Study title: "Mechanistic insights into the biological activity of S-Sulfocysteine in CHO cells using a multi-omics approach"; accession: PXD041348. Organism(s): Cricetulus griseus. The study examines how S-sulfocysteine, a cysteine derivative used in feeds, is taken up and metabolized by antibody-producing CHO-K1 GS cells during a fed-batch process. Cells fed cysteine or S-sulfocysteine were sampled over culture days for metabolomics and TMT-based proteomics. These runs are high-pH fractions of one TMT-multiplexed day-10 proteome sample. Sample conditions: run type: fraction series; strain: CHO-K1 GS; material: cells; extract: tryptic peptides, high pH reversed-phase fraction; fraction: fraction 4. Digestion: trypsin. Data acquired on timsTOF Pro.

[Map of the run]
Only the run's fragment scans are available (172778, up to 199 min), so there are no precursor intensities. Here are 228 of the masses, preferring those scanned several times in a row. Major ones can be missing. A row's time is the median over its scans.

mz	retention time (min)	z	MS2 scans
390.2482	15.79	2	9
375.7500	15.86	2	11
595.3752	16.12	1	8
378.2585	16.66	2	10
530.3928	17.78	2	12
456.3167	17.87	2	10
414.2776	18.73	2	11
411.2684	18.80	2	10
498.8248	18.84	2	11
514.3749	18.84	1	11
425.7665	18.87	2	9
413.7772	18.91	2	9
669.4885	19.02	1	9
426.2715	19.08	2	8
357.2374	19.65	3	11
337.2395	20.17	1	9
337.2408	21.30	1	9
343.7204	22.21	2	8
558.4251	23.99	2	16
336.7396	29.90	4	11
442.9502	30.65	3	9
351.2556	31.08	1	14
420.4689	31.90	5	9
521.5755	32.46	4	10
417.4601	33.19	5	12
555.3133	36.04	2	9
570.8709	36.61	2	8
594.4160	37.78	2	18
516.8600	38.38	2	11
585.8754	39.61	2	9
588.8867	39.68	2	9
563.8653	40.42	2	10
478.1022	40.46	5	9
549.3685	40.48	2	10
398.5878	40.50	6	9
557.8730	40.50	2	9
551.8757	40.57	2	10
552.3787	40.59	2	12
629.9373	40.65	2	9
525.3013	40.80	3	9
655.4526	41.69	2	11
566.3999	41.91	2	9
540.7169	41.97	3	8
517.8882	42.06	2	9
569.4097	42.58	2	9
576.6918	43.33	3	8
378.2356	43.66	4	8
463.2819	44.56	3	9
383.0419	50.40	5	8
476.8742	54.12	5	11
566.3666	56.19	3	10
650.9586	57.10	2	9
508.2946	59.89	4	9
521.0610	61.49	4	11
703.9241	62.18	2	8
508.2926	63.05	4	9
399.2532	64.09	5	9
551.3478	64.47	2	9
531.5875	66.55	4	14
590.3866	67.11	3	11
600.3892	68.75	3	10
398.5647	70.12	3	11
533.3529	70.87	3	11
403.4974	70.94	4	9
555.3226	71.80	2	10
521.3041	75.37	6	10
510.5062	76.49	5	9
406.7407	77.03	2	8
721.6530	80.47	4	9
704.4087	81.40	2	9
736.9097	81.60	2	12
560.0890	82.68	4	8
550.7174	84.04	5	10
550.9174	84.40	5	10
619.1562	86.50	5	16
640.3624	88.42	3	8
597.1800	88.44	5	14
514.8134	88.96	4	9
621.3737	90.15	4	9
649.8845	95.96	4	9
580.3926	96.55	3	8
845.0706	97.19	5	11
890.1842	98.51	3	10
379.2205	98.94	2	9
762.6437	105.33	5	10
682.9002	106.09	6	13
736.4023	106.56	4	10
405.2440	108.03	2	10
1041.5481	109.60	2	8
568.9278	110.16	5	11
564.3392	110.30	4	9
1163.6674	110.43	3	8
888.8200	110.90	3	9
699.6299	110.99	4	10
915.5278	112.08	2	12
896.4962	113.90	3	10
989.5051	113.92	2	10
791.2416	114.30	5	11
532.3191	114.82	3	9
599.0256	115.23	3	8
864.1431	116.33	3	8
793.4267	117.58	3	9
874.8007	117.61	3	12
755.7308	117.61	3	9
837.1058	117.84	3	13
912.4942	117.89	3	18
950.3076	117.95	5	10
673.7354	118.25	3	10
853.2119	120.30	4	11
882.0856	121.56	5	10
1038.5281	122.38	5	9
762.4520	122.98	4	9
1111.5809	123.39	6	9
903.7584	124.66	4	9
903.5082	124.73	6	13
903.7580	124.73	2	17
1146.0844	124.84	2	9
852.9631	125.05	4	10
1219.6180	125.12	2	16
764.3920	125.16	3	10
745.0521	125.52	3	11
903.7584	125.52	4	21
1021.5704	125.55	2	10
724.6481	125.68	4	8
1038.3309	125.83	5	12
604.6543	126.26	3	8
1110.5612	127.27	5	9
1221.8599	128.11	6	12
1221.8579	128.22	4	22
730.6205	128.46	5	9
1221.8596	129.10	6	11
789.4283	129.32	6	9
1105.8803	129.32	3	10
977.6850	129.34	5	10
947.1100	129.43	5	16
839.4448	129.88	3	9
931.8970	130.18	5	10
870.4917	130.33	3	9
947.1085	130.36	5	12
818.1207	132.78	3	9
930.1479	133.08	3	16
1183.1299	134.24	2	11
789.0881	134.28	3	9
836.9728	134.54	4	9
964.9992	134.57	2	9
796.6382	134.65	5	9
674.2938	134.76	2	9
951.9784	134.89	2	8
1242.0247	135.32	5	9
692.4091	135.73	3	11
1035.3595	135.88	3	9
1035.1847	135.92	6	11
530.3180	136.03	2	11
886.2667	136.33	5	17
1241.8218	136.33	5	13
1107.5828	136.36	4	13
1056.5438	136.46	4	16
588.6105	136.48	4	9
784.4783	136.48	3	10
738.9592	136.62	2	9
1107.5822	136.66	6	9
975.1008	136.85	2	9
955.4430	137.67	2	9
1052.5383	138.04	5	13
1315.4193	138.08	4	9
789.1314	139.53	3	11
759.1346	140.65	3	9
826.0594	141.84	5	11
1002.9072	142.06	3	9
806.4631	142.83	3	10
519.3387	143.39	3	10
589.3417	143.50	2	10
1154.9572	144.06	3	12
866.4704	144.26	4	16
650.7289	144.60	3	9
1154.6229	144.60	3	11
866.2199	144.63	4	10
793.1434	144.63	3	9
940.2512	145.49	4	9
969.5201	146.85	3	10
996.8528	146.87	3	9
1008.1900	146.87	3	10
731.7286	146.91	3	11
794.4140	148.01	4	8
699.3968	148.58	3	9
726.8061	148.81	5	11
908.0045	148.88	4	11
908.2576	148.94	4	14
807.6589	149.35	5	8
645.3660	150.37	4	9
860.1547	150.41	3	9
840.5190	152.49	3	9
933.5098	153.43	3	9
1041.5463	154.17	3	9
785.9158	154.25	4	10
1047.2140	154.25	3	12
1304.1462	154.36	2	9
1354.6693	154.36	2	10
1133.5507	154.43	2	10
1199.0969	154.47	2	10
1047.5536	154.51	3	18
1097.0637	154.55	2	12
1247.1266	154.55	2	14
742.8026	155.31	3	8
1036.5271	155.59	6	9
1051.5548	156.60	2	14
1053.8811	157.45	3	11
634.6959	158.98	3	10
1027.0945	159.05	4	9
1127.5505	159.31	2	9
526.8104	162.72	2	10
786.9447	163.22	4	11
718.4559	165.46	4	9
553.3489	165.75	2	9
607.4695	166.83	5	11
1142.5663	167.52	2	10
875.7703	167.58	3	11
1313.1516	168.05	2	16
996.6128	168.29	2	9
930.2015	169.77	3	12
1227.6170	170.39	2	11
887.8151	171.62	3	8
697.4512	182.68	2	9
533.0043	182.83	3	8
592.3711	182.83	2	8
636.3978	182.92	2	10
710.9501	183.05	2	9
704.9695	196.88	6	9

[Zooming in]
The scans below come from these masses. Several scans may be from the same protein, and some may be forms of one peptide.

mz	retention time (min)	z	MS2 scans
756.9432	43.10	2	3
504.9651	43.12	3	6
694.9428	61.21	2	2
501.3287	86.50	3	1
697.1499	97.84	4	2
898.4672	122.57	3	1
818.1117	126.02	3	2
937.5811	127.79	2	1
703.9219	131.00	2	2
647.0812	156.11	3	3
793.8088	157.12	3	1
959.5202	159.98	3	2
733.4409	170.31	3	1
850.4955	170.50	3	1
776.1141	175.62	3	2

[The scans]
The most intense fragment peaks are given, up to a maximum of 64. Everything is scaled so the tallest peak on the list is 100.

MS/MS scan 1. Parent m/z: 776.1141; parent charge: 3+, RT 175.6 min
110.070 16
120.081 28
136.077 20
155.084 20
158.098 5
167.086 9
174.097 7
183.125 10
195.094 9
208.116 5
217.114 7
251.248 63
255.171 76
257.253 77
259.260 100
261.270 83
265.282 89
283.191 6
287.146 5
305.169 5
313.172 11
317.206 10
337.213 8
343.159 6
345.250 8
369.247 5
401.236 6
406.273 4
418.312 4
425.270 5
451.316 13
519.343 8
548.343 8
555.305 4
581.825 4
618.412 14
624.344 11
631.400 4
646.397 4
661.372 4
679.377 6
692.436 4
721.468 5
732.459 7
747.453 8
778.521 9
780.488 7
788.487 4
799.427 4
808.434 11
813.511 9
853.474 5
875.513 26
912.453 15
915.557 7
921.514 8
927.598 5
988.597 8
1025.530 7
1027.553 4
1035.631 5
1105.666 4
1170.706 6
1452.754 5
Peak identities: 875.513 (b5), 912.453 (y9), 618.412 (b3), 624.344 (y6), 519.343 (b2), 988.597 (b6), 747.453 (b4), 1025.530 (y10), 1170.706 (b8-H2O)
Best candidate: [TMTpro]-TLVEQLLSLLNSSPGPPTR [probable]
From: HEAT repeat-containing protein 5A (Heatr5a, A0A9J7JIG3)

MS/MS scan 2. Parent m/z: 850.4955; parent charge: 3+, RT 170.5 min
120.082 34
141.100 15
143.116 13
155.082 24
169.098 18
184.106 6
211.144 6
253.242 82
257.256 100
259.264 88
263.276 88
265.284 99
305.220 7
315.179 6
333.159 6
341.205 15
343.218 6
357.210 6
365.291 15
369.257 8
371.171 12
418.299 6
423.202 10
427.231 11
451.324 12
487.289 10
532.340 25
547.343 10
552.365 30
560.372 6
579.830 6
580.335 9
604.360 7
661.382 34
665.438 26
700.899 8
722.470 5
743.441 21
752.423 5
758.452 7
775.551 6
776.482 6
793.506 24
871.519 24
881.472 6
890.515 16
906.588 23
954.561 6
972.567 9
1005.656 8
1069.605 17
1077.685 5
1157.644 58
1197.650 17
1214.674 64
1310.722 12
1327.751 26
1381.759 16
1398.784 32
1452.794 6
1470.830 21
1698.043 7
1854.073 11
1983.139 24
Peak identities: 120.082 (imm F), 532.340 (b2), 1983.139 (b12), 743.441 (b4), 890.515 (b5), 1854.073 (b11), 418.299 (b1), 357.210 (y4)
Best candidate: [TMTpro]-LNPNFLVDFGK[TMTpro]EPLGPAL [possible]
From: Methanethiol oxidase (H671_1g1427, A0A2Z6L8N0), if the peptide is right

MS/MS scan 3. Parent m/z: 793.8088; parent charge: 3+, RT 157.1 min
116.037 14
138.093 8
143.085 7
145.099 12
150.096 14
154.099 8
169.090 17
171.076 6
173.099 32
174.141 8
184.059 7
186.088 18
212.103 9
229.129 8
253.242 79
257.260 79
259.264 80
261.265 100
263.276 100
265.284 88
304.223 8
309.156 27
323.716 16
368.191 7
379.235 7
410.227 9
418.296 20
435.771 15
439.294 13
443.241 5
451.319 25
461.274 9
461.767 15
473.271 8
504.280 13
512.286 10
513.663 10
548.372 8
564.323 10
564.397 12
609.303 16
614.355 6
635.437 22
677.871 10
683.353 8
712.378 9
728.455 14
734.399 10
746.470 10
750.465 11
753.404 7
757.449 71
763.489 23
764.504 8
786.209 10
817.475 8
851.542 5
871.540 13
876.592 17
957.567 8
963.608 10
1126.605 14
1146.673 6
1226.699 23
Peak identities: 757.449 (b5), 451.319 (y1), 763.489 (y4), 1226.699 (b10-H2O), 635.437 (y3), 418.296 (b1), 876.592 (y5), 564.397 (y2), 746.470 (y4-NH3), 963.608 (y6), 957.567 (b7)
Best candidate: [TMTpro]-LPGGQLSSTVTASLQALK[TMTpro] [confident]
From: HEAT repeat-containing protein 5A (Heatr5a, A0A9J7JIG3)

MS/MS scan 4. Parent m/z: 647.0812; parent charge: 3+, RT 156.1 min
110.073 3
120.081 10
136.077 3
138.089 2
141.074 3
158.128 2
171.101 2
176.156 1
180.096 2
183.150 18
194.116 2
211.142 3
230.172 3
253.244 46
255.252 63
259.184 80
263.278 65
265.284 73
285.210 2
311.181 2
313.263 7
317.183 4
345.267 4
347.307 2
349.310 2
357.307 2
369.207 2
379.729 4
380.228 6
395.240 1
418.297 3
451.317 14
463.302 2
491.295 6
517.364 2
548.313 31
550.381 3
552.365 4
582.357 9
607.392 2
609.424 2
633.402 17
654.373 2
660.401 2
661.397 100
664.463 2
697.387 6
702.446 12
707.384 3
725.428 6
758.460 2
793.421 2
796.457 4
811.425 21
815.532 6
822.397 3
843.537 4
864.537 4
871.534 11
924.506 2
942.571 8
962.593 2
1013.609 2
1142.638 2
Peak identities: 451.317 (y1), 702.446 (b4), 120.081 (imm F), 815.532 (b5), 864.537 (y6), 550.381 (y2), 418.297 (b1), 517.364 (b2), 962.593 (b6)
Best candidate: [TMTpro]-LVGQIFLGGSIVK[TMTpro] [probable]
From: Methanethiol oxidase (H671_1g1427, A0A2Z6L8N0)

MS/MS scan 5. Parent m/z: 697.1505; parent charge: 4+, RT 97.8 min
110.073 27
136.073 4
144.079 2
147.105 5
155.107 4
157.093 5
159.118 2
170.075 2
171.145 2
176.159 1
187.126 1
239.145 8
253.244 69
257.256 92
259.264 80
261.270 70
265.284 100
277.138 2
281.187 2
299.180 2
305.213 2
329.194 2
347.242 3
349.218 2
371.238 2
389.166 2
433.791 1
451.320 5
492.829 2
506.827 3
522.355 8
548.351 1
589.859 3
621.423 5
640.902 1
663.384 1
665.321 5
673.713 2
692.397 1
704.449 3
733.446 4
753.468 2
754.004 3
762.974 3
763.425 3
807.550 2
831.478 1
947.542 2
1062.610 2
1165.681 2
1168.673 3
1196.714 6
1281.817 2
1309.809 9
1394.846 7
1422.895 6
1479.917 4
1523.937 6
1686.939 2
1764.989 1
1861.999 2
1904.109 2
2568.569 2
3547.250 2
Peak identities: 110.073 (imm H), 1309.809 (b7), 522.355 (y2), 1422.895 (b8), 1196.714 (b6), 1523.937 (b9), 621.423 (y3), 451.320 (y1), 589.859 (b6-H2O²⁺), 506.827 (b4²⁺), 1281.817 (a7), 305.213 (cleaved tag), 947.542 (y6-CH4SO), 753.468 (b9-H2O²⁺)
Best candidate: [TMTpro]-AGK[TMTpro]FPSLLTHNENM[Oxidation]VAK[TMTpro] [probable]
From: Ribosomal protein (Rpl10a, A0A8C2MZX3)

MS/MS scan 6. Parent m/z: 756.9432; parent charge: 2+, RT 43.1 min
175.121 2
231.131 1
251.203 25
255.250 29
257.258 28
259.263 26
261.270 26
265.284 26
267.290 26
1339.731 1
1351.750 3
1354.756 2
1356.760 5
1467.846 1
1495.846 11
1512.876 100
Peak identities: 1512.876 (precursor), 175.121 (y1)
Best candidate: [TMTpro]-STMGK[TMTpro]PQR [possible]
From: Ribosomal protein (Rpl10a, A0A8C2MZX3), if the peptide is right

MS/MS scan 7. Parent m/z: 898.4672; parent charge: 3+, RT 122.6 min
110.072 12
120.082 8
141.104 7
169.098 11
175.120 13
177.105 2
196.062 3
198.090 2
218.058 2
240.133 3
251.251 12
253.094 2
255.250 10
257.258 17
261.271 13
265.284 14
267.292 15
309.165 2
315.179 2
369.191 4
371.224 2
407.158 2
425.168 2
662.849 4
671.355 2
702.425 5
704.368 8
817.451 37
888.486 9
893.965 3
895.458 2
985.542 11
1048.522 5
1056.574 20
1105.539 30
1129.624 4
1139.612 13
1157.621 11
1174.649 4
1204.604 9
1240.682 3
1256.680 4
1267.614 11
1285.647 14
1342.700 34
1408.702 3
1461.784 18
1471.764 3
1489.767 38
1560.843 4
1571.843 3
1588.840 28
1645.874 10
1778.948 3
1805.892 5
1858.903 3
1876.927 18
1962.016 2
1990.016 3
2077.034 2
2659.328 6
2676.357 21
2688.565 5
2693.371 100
Peak identities: 2693.371 (precursor), 1489.767 (b11), 817.451 (b4), 1342.700 (b10), 1105.539 (y10), 1588.840 (b12), 1056.574 (b7), 1461.784 (a11), 1876.927 (b15), 1139.612 (b8-H2O), 175.120 (y1), 110.072 (imm H), 985.542 (b6), 1157.621 (b8), 169.098 (internal PA), 1645.874 (b13), 1204.604 (y11), 888.486 (y8), 704.368 (y6), 120.082 (imm F), 702.425 (b3), 1048.522 (y9), 1805.892 (b14), 1129.624 (a8), 1560.843 (a12), 662.849 (b10-H2O²⁺), 1408.702 (y13), 1990.016 (b16), 240.133 (internal PAA), 1471.764 (b11-H2O), 1858.903 (b15-H2O), 253.094 (internal HD), 218.058 (internal GC[Carbamidomethyl]), 1962.016 (a16), 2077.034 (b17)
Best candidate: [TMTpro]-FLHDPAATQGFVGC[Carbamidomethyl]ALSSNIQR [confident]
From: Methanethiol oxidase (H671_1g1427, A0A2Z6L8N0)

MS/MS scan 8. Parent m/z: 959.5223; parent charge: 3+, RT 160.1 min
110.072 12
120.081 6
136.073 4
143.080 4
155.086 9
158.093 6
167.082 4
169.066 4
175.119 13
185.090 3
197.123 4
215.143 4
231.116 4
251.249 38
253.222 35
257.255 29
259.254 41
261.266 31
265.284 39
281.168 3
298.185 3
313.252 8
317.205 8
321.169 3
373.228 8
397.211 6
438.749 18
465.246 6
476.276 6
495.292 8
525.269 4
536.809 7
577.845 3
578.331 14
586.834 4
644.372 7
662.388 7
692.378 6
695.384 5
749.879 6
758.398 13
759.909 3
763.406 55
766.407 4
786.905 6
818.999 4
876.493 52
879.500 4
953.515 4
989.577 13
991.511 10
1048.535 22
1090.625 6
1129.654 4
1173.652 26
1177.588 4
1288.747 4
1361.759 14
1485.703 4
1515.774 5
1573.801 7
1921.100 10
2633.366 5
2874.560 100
Peak identities: 763.406 (b4), 876.493 (b5), 1173.652 (b8-H2O), 1048.535 (y10), 578.331 (b2), 1361.759 (b10), 175.119 (y1), 758.398 (y14²⁺), 989.577 (b6), 991.511 (y9), 644.372 (y6-H2O), 662.388 (y6), 465.246 (b1), 1090.625 (b7), 158.093 (y1-NH3), 692.378 (b3), 397.211 (internal LGPE), 749.879 (y14-NH3²⁺), 476.276 (y4), 786.905 (y15²⁺), 1515.774 (y14), 953.515 (precursor-H2O³⁺), 525.269 (internal PELQG)
Best candidate: [TMTpro]-C[Carbamidomethyl]LNALITTLGPELQGNNTSVSTLR [confident]
From: HEAT repeat-containing protein 5A (Heatr5a, A0A9J7JIG3)

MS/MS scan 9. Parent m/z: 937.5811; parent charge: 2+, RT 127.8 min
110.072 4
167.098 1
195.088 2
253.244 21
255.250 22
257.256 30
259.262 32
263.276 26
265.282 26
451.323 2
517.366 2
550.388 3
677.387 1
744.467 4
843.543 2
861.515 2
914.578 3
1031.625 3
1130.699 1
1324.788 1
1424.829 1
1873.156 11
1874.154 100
Peak identities: 1874.154 (precursor), 744.467 (y4), 110.072 (imm H), 914.578 (y6), 1031.625 (b7), 550.388 (y2), 517.366 (b2), 451.323 (y1), 861.515 (b5), 843.543 (y5), 677.387 (b3), 1130.699 (b8), 1324.788 (b10)
Best candidate: [TMTpro]-VLC[Carbamidomethyl]LAVAVGHVK[TMTpro] [probable]
From: Ribosomal protein (Rpl10a, A0A8C2MZX3)

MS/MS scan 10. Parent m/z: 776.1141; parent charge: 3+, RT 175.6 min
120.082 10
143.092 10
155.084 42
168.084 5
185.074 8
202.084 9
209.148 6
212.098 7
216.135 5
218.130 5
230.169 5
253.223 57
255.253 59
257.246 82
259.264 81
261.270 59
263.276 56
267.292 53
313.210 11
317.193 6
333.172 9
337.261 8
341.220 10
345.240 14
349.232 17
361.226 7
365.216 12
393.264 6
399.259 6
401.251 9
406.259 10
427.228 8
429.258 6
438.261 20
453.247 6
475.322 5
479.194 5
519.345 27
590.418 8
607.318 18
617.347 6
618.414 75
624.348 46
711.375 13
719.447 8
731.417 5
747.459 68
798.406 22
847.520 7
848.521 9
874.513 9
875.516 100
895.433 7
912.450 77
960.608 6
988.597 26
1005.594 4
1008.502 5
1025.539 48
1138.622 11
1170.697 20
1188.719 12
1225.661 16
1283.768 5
The same precursor as scan 1 and at about the same time. The peaks in common include that scan's b2, b3, b4, b5, b6, y6, y9 and y10.
Peak identities: 875.516 (b5), 912.450 (y9), 618.414 (b3), 747.459 (b4), 1025.539 (y10), 624.348 (y6), 519.345 (b2), 988.597 (b6), 798.406 (y8), 1170.697 (b8-H2O), 607.318 (y6-NH3), 1225.661 (y12), 711.375 (y7), 1188.719 (b8), 1138.622 (y11), 406.259 (b1), 341.220 (internal LLN), 202.084 (internal NS), 590.418 (a3), 847.520 (a5), 895.433 (y9-NH3), 960.608 (a6), 453.247 (y4-NH3), 1283.768 (b9-H2O), 1008.502 (y10-NH3)
Best candidate: [TMTpro]-TLVEQLLSLLNSSPGPPTR [confident]
From: HEAT repeat-containing protein 5A (Heatr5a, A0A9J7JIG3)

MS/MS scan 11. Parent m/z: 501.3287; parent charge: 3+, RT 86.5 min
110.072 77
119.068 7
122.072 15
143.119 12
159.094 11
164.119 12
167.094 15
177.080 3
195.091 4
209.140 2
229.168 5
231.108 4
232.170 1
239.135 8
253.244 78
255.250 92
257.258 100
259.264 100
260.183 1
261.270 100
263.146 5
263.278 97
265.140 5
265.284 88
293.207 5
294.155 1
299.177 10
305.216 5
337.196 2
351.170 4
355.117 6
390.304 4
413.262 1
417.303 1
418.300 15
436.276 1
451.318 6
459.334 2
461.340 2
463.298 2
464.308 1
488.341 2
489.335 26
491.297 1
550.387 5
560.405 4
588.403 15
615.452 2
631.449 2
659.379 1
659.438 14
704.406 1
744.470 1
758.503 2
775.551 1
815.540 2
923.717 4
Compared with scan 9, this peptide measures about 372.18 Da lighter. Shared peaks include scan 9's y1, y2 and y4. Shifted by that mass: that scan's b5 to 489.335 (b2 here), b7 to 659.438 (b4 here), b8 to 758.503 (b5 here).
Peak identities: 110.072 (imm H), 489.335 (b2), 418.300 (b1), 588.403 (b3), 659.438 (b4), 451.318 (y1), 550.387 (y2), 305.216 (cleaved tag), 390.304 (a1), 560.405 (a3), 758.503 (b5), 815.540 (b6), 461.340 (a2), 631.449 (a4), 744.470 (y4)
Best candidate: [TMTpro]-LAVAVGHVK[TMTpro] [probable]
From: Ribosomal protein (Rpl10a, A0A8C2MZX3)

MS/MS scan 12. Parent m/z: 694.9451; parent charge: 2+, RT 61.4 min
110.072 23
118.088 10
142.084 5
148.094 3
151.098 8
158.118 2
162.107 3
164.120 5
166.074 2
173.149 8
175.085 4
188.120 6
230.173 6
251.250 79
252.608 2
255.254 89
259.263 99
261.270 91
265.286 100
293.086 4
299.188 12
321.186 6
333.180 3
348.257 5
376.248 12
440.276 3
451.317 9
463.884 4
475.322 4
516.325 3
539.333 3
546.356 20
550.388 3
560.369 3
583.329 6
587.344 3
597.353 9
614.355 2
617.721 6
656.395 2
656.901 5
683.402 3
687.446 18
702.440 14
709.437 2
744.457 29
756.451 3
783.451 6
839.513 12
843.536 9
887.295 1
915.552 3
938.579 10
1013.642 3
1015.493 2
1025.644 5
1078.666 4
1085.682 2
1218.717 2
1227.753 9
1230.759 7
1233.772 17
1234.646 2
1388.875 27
Relative to scan 11, this peptide measures about 113.09 Da lighter. Shared peaks include scan 11's y1, y2 and y4. Shifted by that mass: that scan's b2 to 376.248 (b1 here), b3 to 475.322 (b2 here), b4 to 546.356 (b3 here), b6 to 702.440 (b5 here).
Peak identities: 744.457 (y4), 110.072 (imm H), 546.356 (b3), 687.446 (y3), 702.440 (b5), 376.248 (b1), 839.513 (b6), 938.579 (b7), 843.536 (y5), 451.317 (y1), 348.257 (a1), 475.322 (b2), 550.388 (y2), 1013.642 (y7)
Best candidate: [TMTpro]-AVAVGHVK[TMTpro] [confident]
From: Ribosomal protein (Rpl10a, A0A8C2MZX3)

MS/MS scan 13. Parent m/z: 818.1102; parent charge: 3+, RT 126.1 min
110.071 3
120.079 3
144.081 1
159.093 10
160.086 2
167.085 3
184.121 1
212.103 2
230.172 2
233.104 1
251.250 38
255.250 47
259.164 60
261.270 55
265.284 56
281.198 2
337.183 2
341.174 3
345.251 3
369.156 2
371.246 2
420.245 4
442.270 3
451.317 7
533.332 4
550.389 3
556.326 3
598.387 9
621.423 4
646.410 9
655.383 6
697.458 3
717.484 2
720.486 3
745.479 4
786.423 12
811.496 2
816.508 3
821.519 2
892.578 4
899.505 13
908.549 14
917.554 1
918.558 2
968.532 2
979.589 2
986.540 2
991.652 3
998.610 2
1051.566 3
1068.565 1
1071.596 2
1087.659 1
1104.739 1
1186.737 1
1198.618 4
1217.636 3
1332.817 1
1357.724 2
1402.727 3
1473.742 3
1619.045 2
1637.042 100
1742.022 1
Peak identities: 908.549 (y5), 899.505 (b5), 786.423 (b4), 159.093 (imm W), 598.387 (y2), 451.317 (y1), 655.383 (b3), 1198.618 (b8-H2O), 442.270 (b1), 1473.742 (b10), 110.071 (imm H), 120.079 (imm F), 697.458 (y3), 968.532 (b6-H2O), 979.589 (y6), 811.496 (y4), 986.540 (b6)
Best candidate: [TMTpro]-HNVMISTEWAAPNVFK[TMTpro] [confident]
From: Methanethiol oxidase (H671_1g1427, A0A2Z6L8N0)
Looks chimeric with: [TMTpro]-DLIVATVAVK[TMTpro], charge 2, m/z 819.03; its peaks: 550.389 (y2), 621.423 (y3), 646.410 (b3), 745.479 (b4), 816.508 (b5), 892.578 (y6), 917.554 (b6), 1087.659 (b8), 1186.737 (b9)

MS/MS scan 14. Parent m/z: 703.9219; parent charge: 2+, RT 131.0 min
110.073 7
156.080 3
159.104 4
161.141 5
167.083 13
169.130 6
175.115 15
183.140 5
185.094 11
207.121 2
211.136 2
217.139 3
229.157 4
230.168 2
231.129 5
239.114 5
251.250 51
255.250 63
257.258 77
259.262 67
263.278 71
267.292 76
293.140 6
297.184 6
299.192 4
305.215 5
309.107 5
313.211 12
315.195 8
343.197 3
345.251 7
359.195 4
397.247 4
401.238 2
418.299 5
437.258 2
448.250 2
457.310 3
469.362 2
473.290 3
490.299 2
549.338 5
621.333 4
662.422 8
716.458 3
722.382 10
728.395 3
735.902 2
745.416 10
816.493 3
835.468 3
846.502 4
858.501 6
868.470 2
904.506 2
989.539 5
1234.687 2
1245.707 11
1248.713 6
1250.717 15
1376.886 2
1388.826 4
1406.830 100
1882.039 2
Peak identities: 1406.830 (precursor), 745.416 (y7), 662.422 (b3), 858.501 (y8), 418.299 (b1), 305.215 (cleaved tag), 989.539 (y9), 549.338 (b2), 846.502 (b5), 728.395 (y7-NH3), 448.250 (y4)
Best candidate: [TMTpro]-LMLPSLVSSR [probable]
From: Methanethiol oxidase (H671_1g1427, A0A2Z6L8N0)

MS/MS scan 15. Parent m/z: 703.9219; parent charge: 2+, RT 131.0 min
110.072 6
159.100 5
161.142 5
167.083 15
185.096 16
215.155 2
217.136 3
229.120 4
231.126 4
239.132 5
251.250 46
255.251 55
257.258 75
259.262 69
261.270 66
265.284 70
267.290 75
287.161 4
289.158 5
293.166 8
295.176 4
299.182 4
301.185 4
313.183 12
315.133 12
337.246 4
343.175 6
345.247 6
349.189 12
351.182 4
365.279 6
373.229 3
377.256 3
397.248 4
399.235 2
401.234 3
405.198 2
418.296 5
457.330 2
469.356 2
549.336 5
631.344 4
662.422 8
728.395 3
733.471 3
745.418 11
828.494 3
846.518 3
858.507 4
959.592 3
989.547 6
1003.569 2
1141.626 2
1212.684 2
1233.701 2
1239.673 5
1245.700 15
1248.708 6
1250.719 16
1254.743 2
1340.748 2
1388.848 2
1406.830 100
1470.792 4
Same precursor as scan 14 and at about the same time. Recurring here: that scan's b1, b2, b3, b5, y7, y8 and y9.
Peak identities: 1406.830 (precursor), 349.189 (y3), 745.418 (y7), 662.422 (b3), 989.547 (y9), 549.336 (b2), 418.296 (b1), 631.344 (y6-NH3), 858.507 (y8), 728.395 (y7-NH3), 846.518 (b5), 959.592 (b6), 828.494 (b5-H2O)
Best candidate: [TMTpro]-LMLPSLVSSR [probable]
From: Methanethiol oxidase (H671_1g1427, A0A2Z6L8N0)

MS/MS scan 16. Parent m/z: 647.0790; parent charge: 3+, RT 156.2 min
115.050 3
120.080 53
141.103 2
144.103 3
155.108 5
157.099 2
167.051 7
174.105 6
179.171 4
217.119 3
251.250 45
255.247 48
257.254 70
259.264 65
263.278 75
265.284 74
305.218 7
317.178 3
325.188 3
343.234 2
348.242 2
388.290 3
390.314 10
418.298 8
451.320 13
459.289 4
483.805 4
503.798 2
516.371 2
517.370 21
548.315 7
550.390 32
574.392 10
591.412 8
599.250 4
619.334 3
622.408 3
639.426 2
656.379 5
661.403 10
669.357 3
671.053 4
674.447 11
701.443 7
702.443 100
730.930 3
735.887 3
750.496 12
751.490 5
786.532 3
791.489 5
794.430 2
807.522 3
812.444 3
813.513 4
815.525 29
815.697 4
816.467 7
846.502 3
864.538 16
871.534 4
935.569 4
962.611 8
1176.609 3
The same precursor as scan 4 and at about the same time. Shared peaks include that scan's b1, b2, b4, b5, b6, y1, y2 and y6.
Peak identities: 702.443 (b4), 120.080 (imm F), 550.390 (y2), 815.525 (b5), 517.370 (b2), 864.538 (y6), 451.320 (y1), 750.496 (y4), 674.447 (a4), 574.392 (b3), 962.611 (b6), 418.298 (b1), 807.522 (y5)
Best candidate: [TMTpro]-LVGQIFLGGSIVK[TMTpro] [confident]
From: Methanethiol oxidase (H671_1g1427, A0A2Z6L8N0)

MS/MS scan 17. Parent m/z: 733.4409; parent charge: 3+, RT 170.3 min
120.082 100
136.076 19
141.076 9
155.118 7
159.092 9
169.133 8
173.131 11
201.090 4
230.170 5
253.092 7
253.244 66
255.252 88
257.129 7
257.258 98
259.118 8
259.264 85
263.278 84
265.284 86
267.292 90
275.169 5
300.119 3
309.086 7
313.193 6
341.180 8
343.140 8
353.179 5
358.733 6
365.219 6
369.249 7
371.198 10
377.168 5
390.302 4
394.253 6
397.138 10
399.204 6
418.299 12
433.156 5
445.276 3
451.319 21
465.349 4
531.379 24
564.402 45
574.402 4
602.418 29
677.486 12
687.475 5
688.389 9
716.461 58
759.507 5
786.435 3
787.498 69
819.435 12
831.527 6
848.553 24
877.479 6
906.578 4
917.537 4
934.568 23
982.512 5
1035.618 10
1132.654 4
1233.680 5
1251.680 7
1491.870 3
Peak identities: 120.082 (imm F), 787.498 (b5), 716.461 (b4), 564.402 (y2), 602.418 (b3), 848.553 (y5), 531.379 (b2), 934.568 (b6), 451.319 (y1), 418.299 (b1), 677.486 (y3), 1035.618 (b7), 1251.680 (b9), 831.527 (y5-NH3), 759.507 (a5), 1233.680 (b9-H2O), 917.537 (b6-NH3), 390.302 (a1)
Best candidate: [TMTpro]-ILANAFTDTVGNILK[TMTpro] [confident]
From: HEAT repeat-containing protein 5A (Heatr5a, A0A9J7JIG3)

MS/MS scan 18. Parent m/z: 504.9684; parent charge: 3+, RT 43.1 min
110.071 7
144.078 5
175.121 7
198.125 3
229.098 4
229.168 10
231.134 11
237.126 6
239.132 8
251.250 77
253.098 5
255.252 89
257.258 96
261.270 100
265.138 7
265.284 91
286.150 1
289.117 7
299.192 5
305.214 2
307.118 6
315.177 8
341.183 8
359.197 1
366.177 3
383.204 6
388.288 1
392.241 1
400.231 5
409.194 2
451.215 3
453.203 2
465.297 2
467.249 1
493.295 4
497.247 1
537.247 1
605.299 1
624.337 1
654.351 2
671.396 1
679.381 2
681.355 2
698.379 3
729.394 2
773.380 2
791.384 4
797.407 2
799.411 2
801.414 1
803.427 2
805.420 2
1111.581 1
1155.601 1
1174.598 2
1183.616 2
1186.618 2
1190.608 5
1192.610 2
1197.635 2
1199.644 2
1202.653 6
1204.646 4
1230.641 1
Peak identities: 175.121 (y1), 383.204 (y3-NH3), 400.231 (y3), 493.295 (b2), 681.355 (b4), 465.297 (a2), 305.214 (cleaved tag), 392.241 (b1), 286.150 (y2-NH3), 624.337 (b3)
Best candidate: [TMTpro]-STMGK[TMTpro]PQR [probable]
From: Ribosomal protein (Rpl10a, A0A8C2MZX3)

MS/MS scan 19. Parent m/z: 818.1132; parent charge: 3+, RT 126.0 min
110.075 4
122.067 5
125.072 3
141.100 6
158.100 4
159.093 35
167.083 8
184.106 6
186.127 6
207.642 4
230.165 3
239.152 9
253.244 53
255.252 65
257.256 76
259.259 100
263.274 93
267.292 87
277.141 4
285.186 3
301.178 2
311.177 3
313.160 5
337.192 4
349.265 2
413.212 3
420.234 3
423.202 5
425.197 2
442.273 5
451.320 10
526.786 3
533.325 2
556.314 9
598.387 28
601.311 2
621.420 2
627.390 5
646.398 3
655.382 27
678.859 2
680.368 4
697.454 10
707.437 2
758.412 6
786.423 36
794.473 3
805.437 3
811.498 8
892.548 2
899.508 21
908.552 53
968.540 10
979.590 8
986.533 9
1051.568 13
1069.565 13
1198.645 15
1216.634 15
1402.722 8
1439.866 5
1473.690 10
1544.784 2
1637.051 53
The same precursor as scan 13 and at about the same time. Recurring here: scan 13's b5, b6, y1, y2, y3, y4, y5 and y6.
Peak identities: 908.552 (y5), 786.423 (b4), 159.093 (imm W), 598.387 (y2), 655.382 (b3), 899.508 (b5), 1216.634 (b8), 451.320 (y1), 697.454 (y3), 556.314 (b2), 986.533 (b6), 1402.722 (b9), 811.498 (y4), 979.590 (y6), 627.390 (a3), 442.273 (b1), 794.473 (y4-NH3), 1544.784 (b11)
Best candidate: [TMTpro]-HNVMISTEWAAPNVFK[TMTpro] [confident]
From: Methanethiol oxidase (H671_1g1427, A0A2Z6L8N0)

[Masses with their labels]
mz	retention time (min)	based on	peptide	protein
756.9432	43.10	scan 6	[TMTpro]-STMGK[TMTpro]PQR (uncertain)	Rpl10a, if the peptide is right
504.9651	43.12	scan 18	[TMTpro]-STMGK[TMTpro]PQR	Rpl10a
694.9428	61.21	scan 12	[TMTpro]-AVAVGHVK[TMTpro]	Rpl10a
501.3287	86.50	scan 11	[TMTpro]-LAVAVGHVK[TMTpro]	Rpl10a
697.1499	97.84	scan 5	[TMTpro]-AGK[TMTpro]FPSLLTHNENM[Oxidation]VAK[TMTpro]	Rpl10a
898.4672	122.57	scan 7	[TMTpro]-FLHDPAATQGFVGC[Carbamidomethyl]ALSSNIQR	Methanethiol oxidase (A0A2Z6L8N0)
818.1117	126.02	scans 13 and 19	[TMTpro]-HNVMISTEWAAPNVFK[TMTpro]	Methanethiol oxidase (A0A2Z6L8N0)
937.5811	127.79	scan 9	[TMTpro]-VLC[Carbamidomethyl]LAVAVGHVK[TMTpro]	Rpl10a
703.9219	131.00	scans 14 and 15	[TMTpro]-LMLPSLVSSR	Methanethiol oxidase (A0A2Z6L8N0)
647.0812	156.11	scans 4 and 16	[TMTpro]-LVGQIFLGGSIVK[TMTpro]	Methanethiol oxidase (A0A2Z6L8N0)
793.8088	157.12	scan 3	[TMTpro]-LPGGQLSSTVTASLQALK[TMTpro]	Heatr5a
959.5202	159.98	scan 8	[TMTpro]-C[Carbamidomethyl]LNALITTLGPELQGNNTSVSTLR	Heatr5a
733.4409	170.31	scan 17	[TMTpro]-ILANAFTDTVGNILK[TMTpro]	Heatr5a
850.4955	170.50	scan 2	[TMTpro]-LNPNFLVDFGK[TMTpro]EPLGPAL (uncertain)	Methanethiol oxidase (A0A2Z6L8N0), if the peptide is right
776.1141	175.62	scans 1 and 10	[TMTpro]-TLVEQLLSLLNSSPGPPTR	Heatr5a

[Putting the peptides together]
- Scans 1, 3, 8, 10 and 17: 4 peptides of HEAT repeat-containing protein 5A (Heatr5a, A0A9J7JIG3). These scans cover residues 51-69, 129-143, 1004-1027 and 1775-1792 of its 2050 residues.
- Scans 4, 7, 13, 14, 15, 16 and 19: 4 peptides of Methanethiol oxidase (H671_1g1427, A0A2Z6L8N0). These scans cover residues 157-166, 300-315, 359-380 and 449-461 of its 576 residues. Scan 2 may belong here too.
- Scans 5, 9, 11, 12 and 18: 5 peptides of Ribosomal protein (Rpl10a, A0A8C2MZX3). These scans cover residues 132-148, 163-174 and 209-216 of its 218 residues. Scan 6 may belong here too.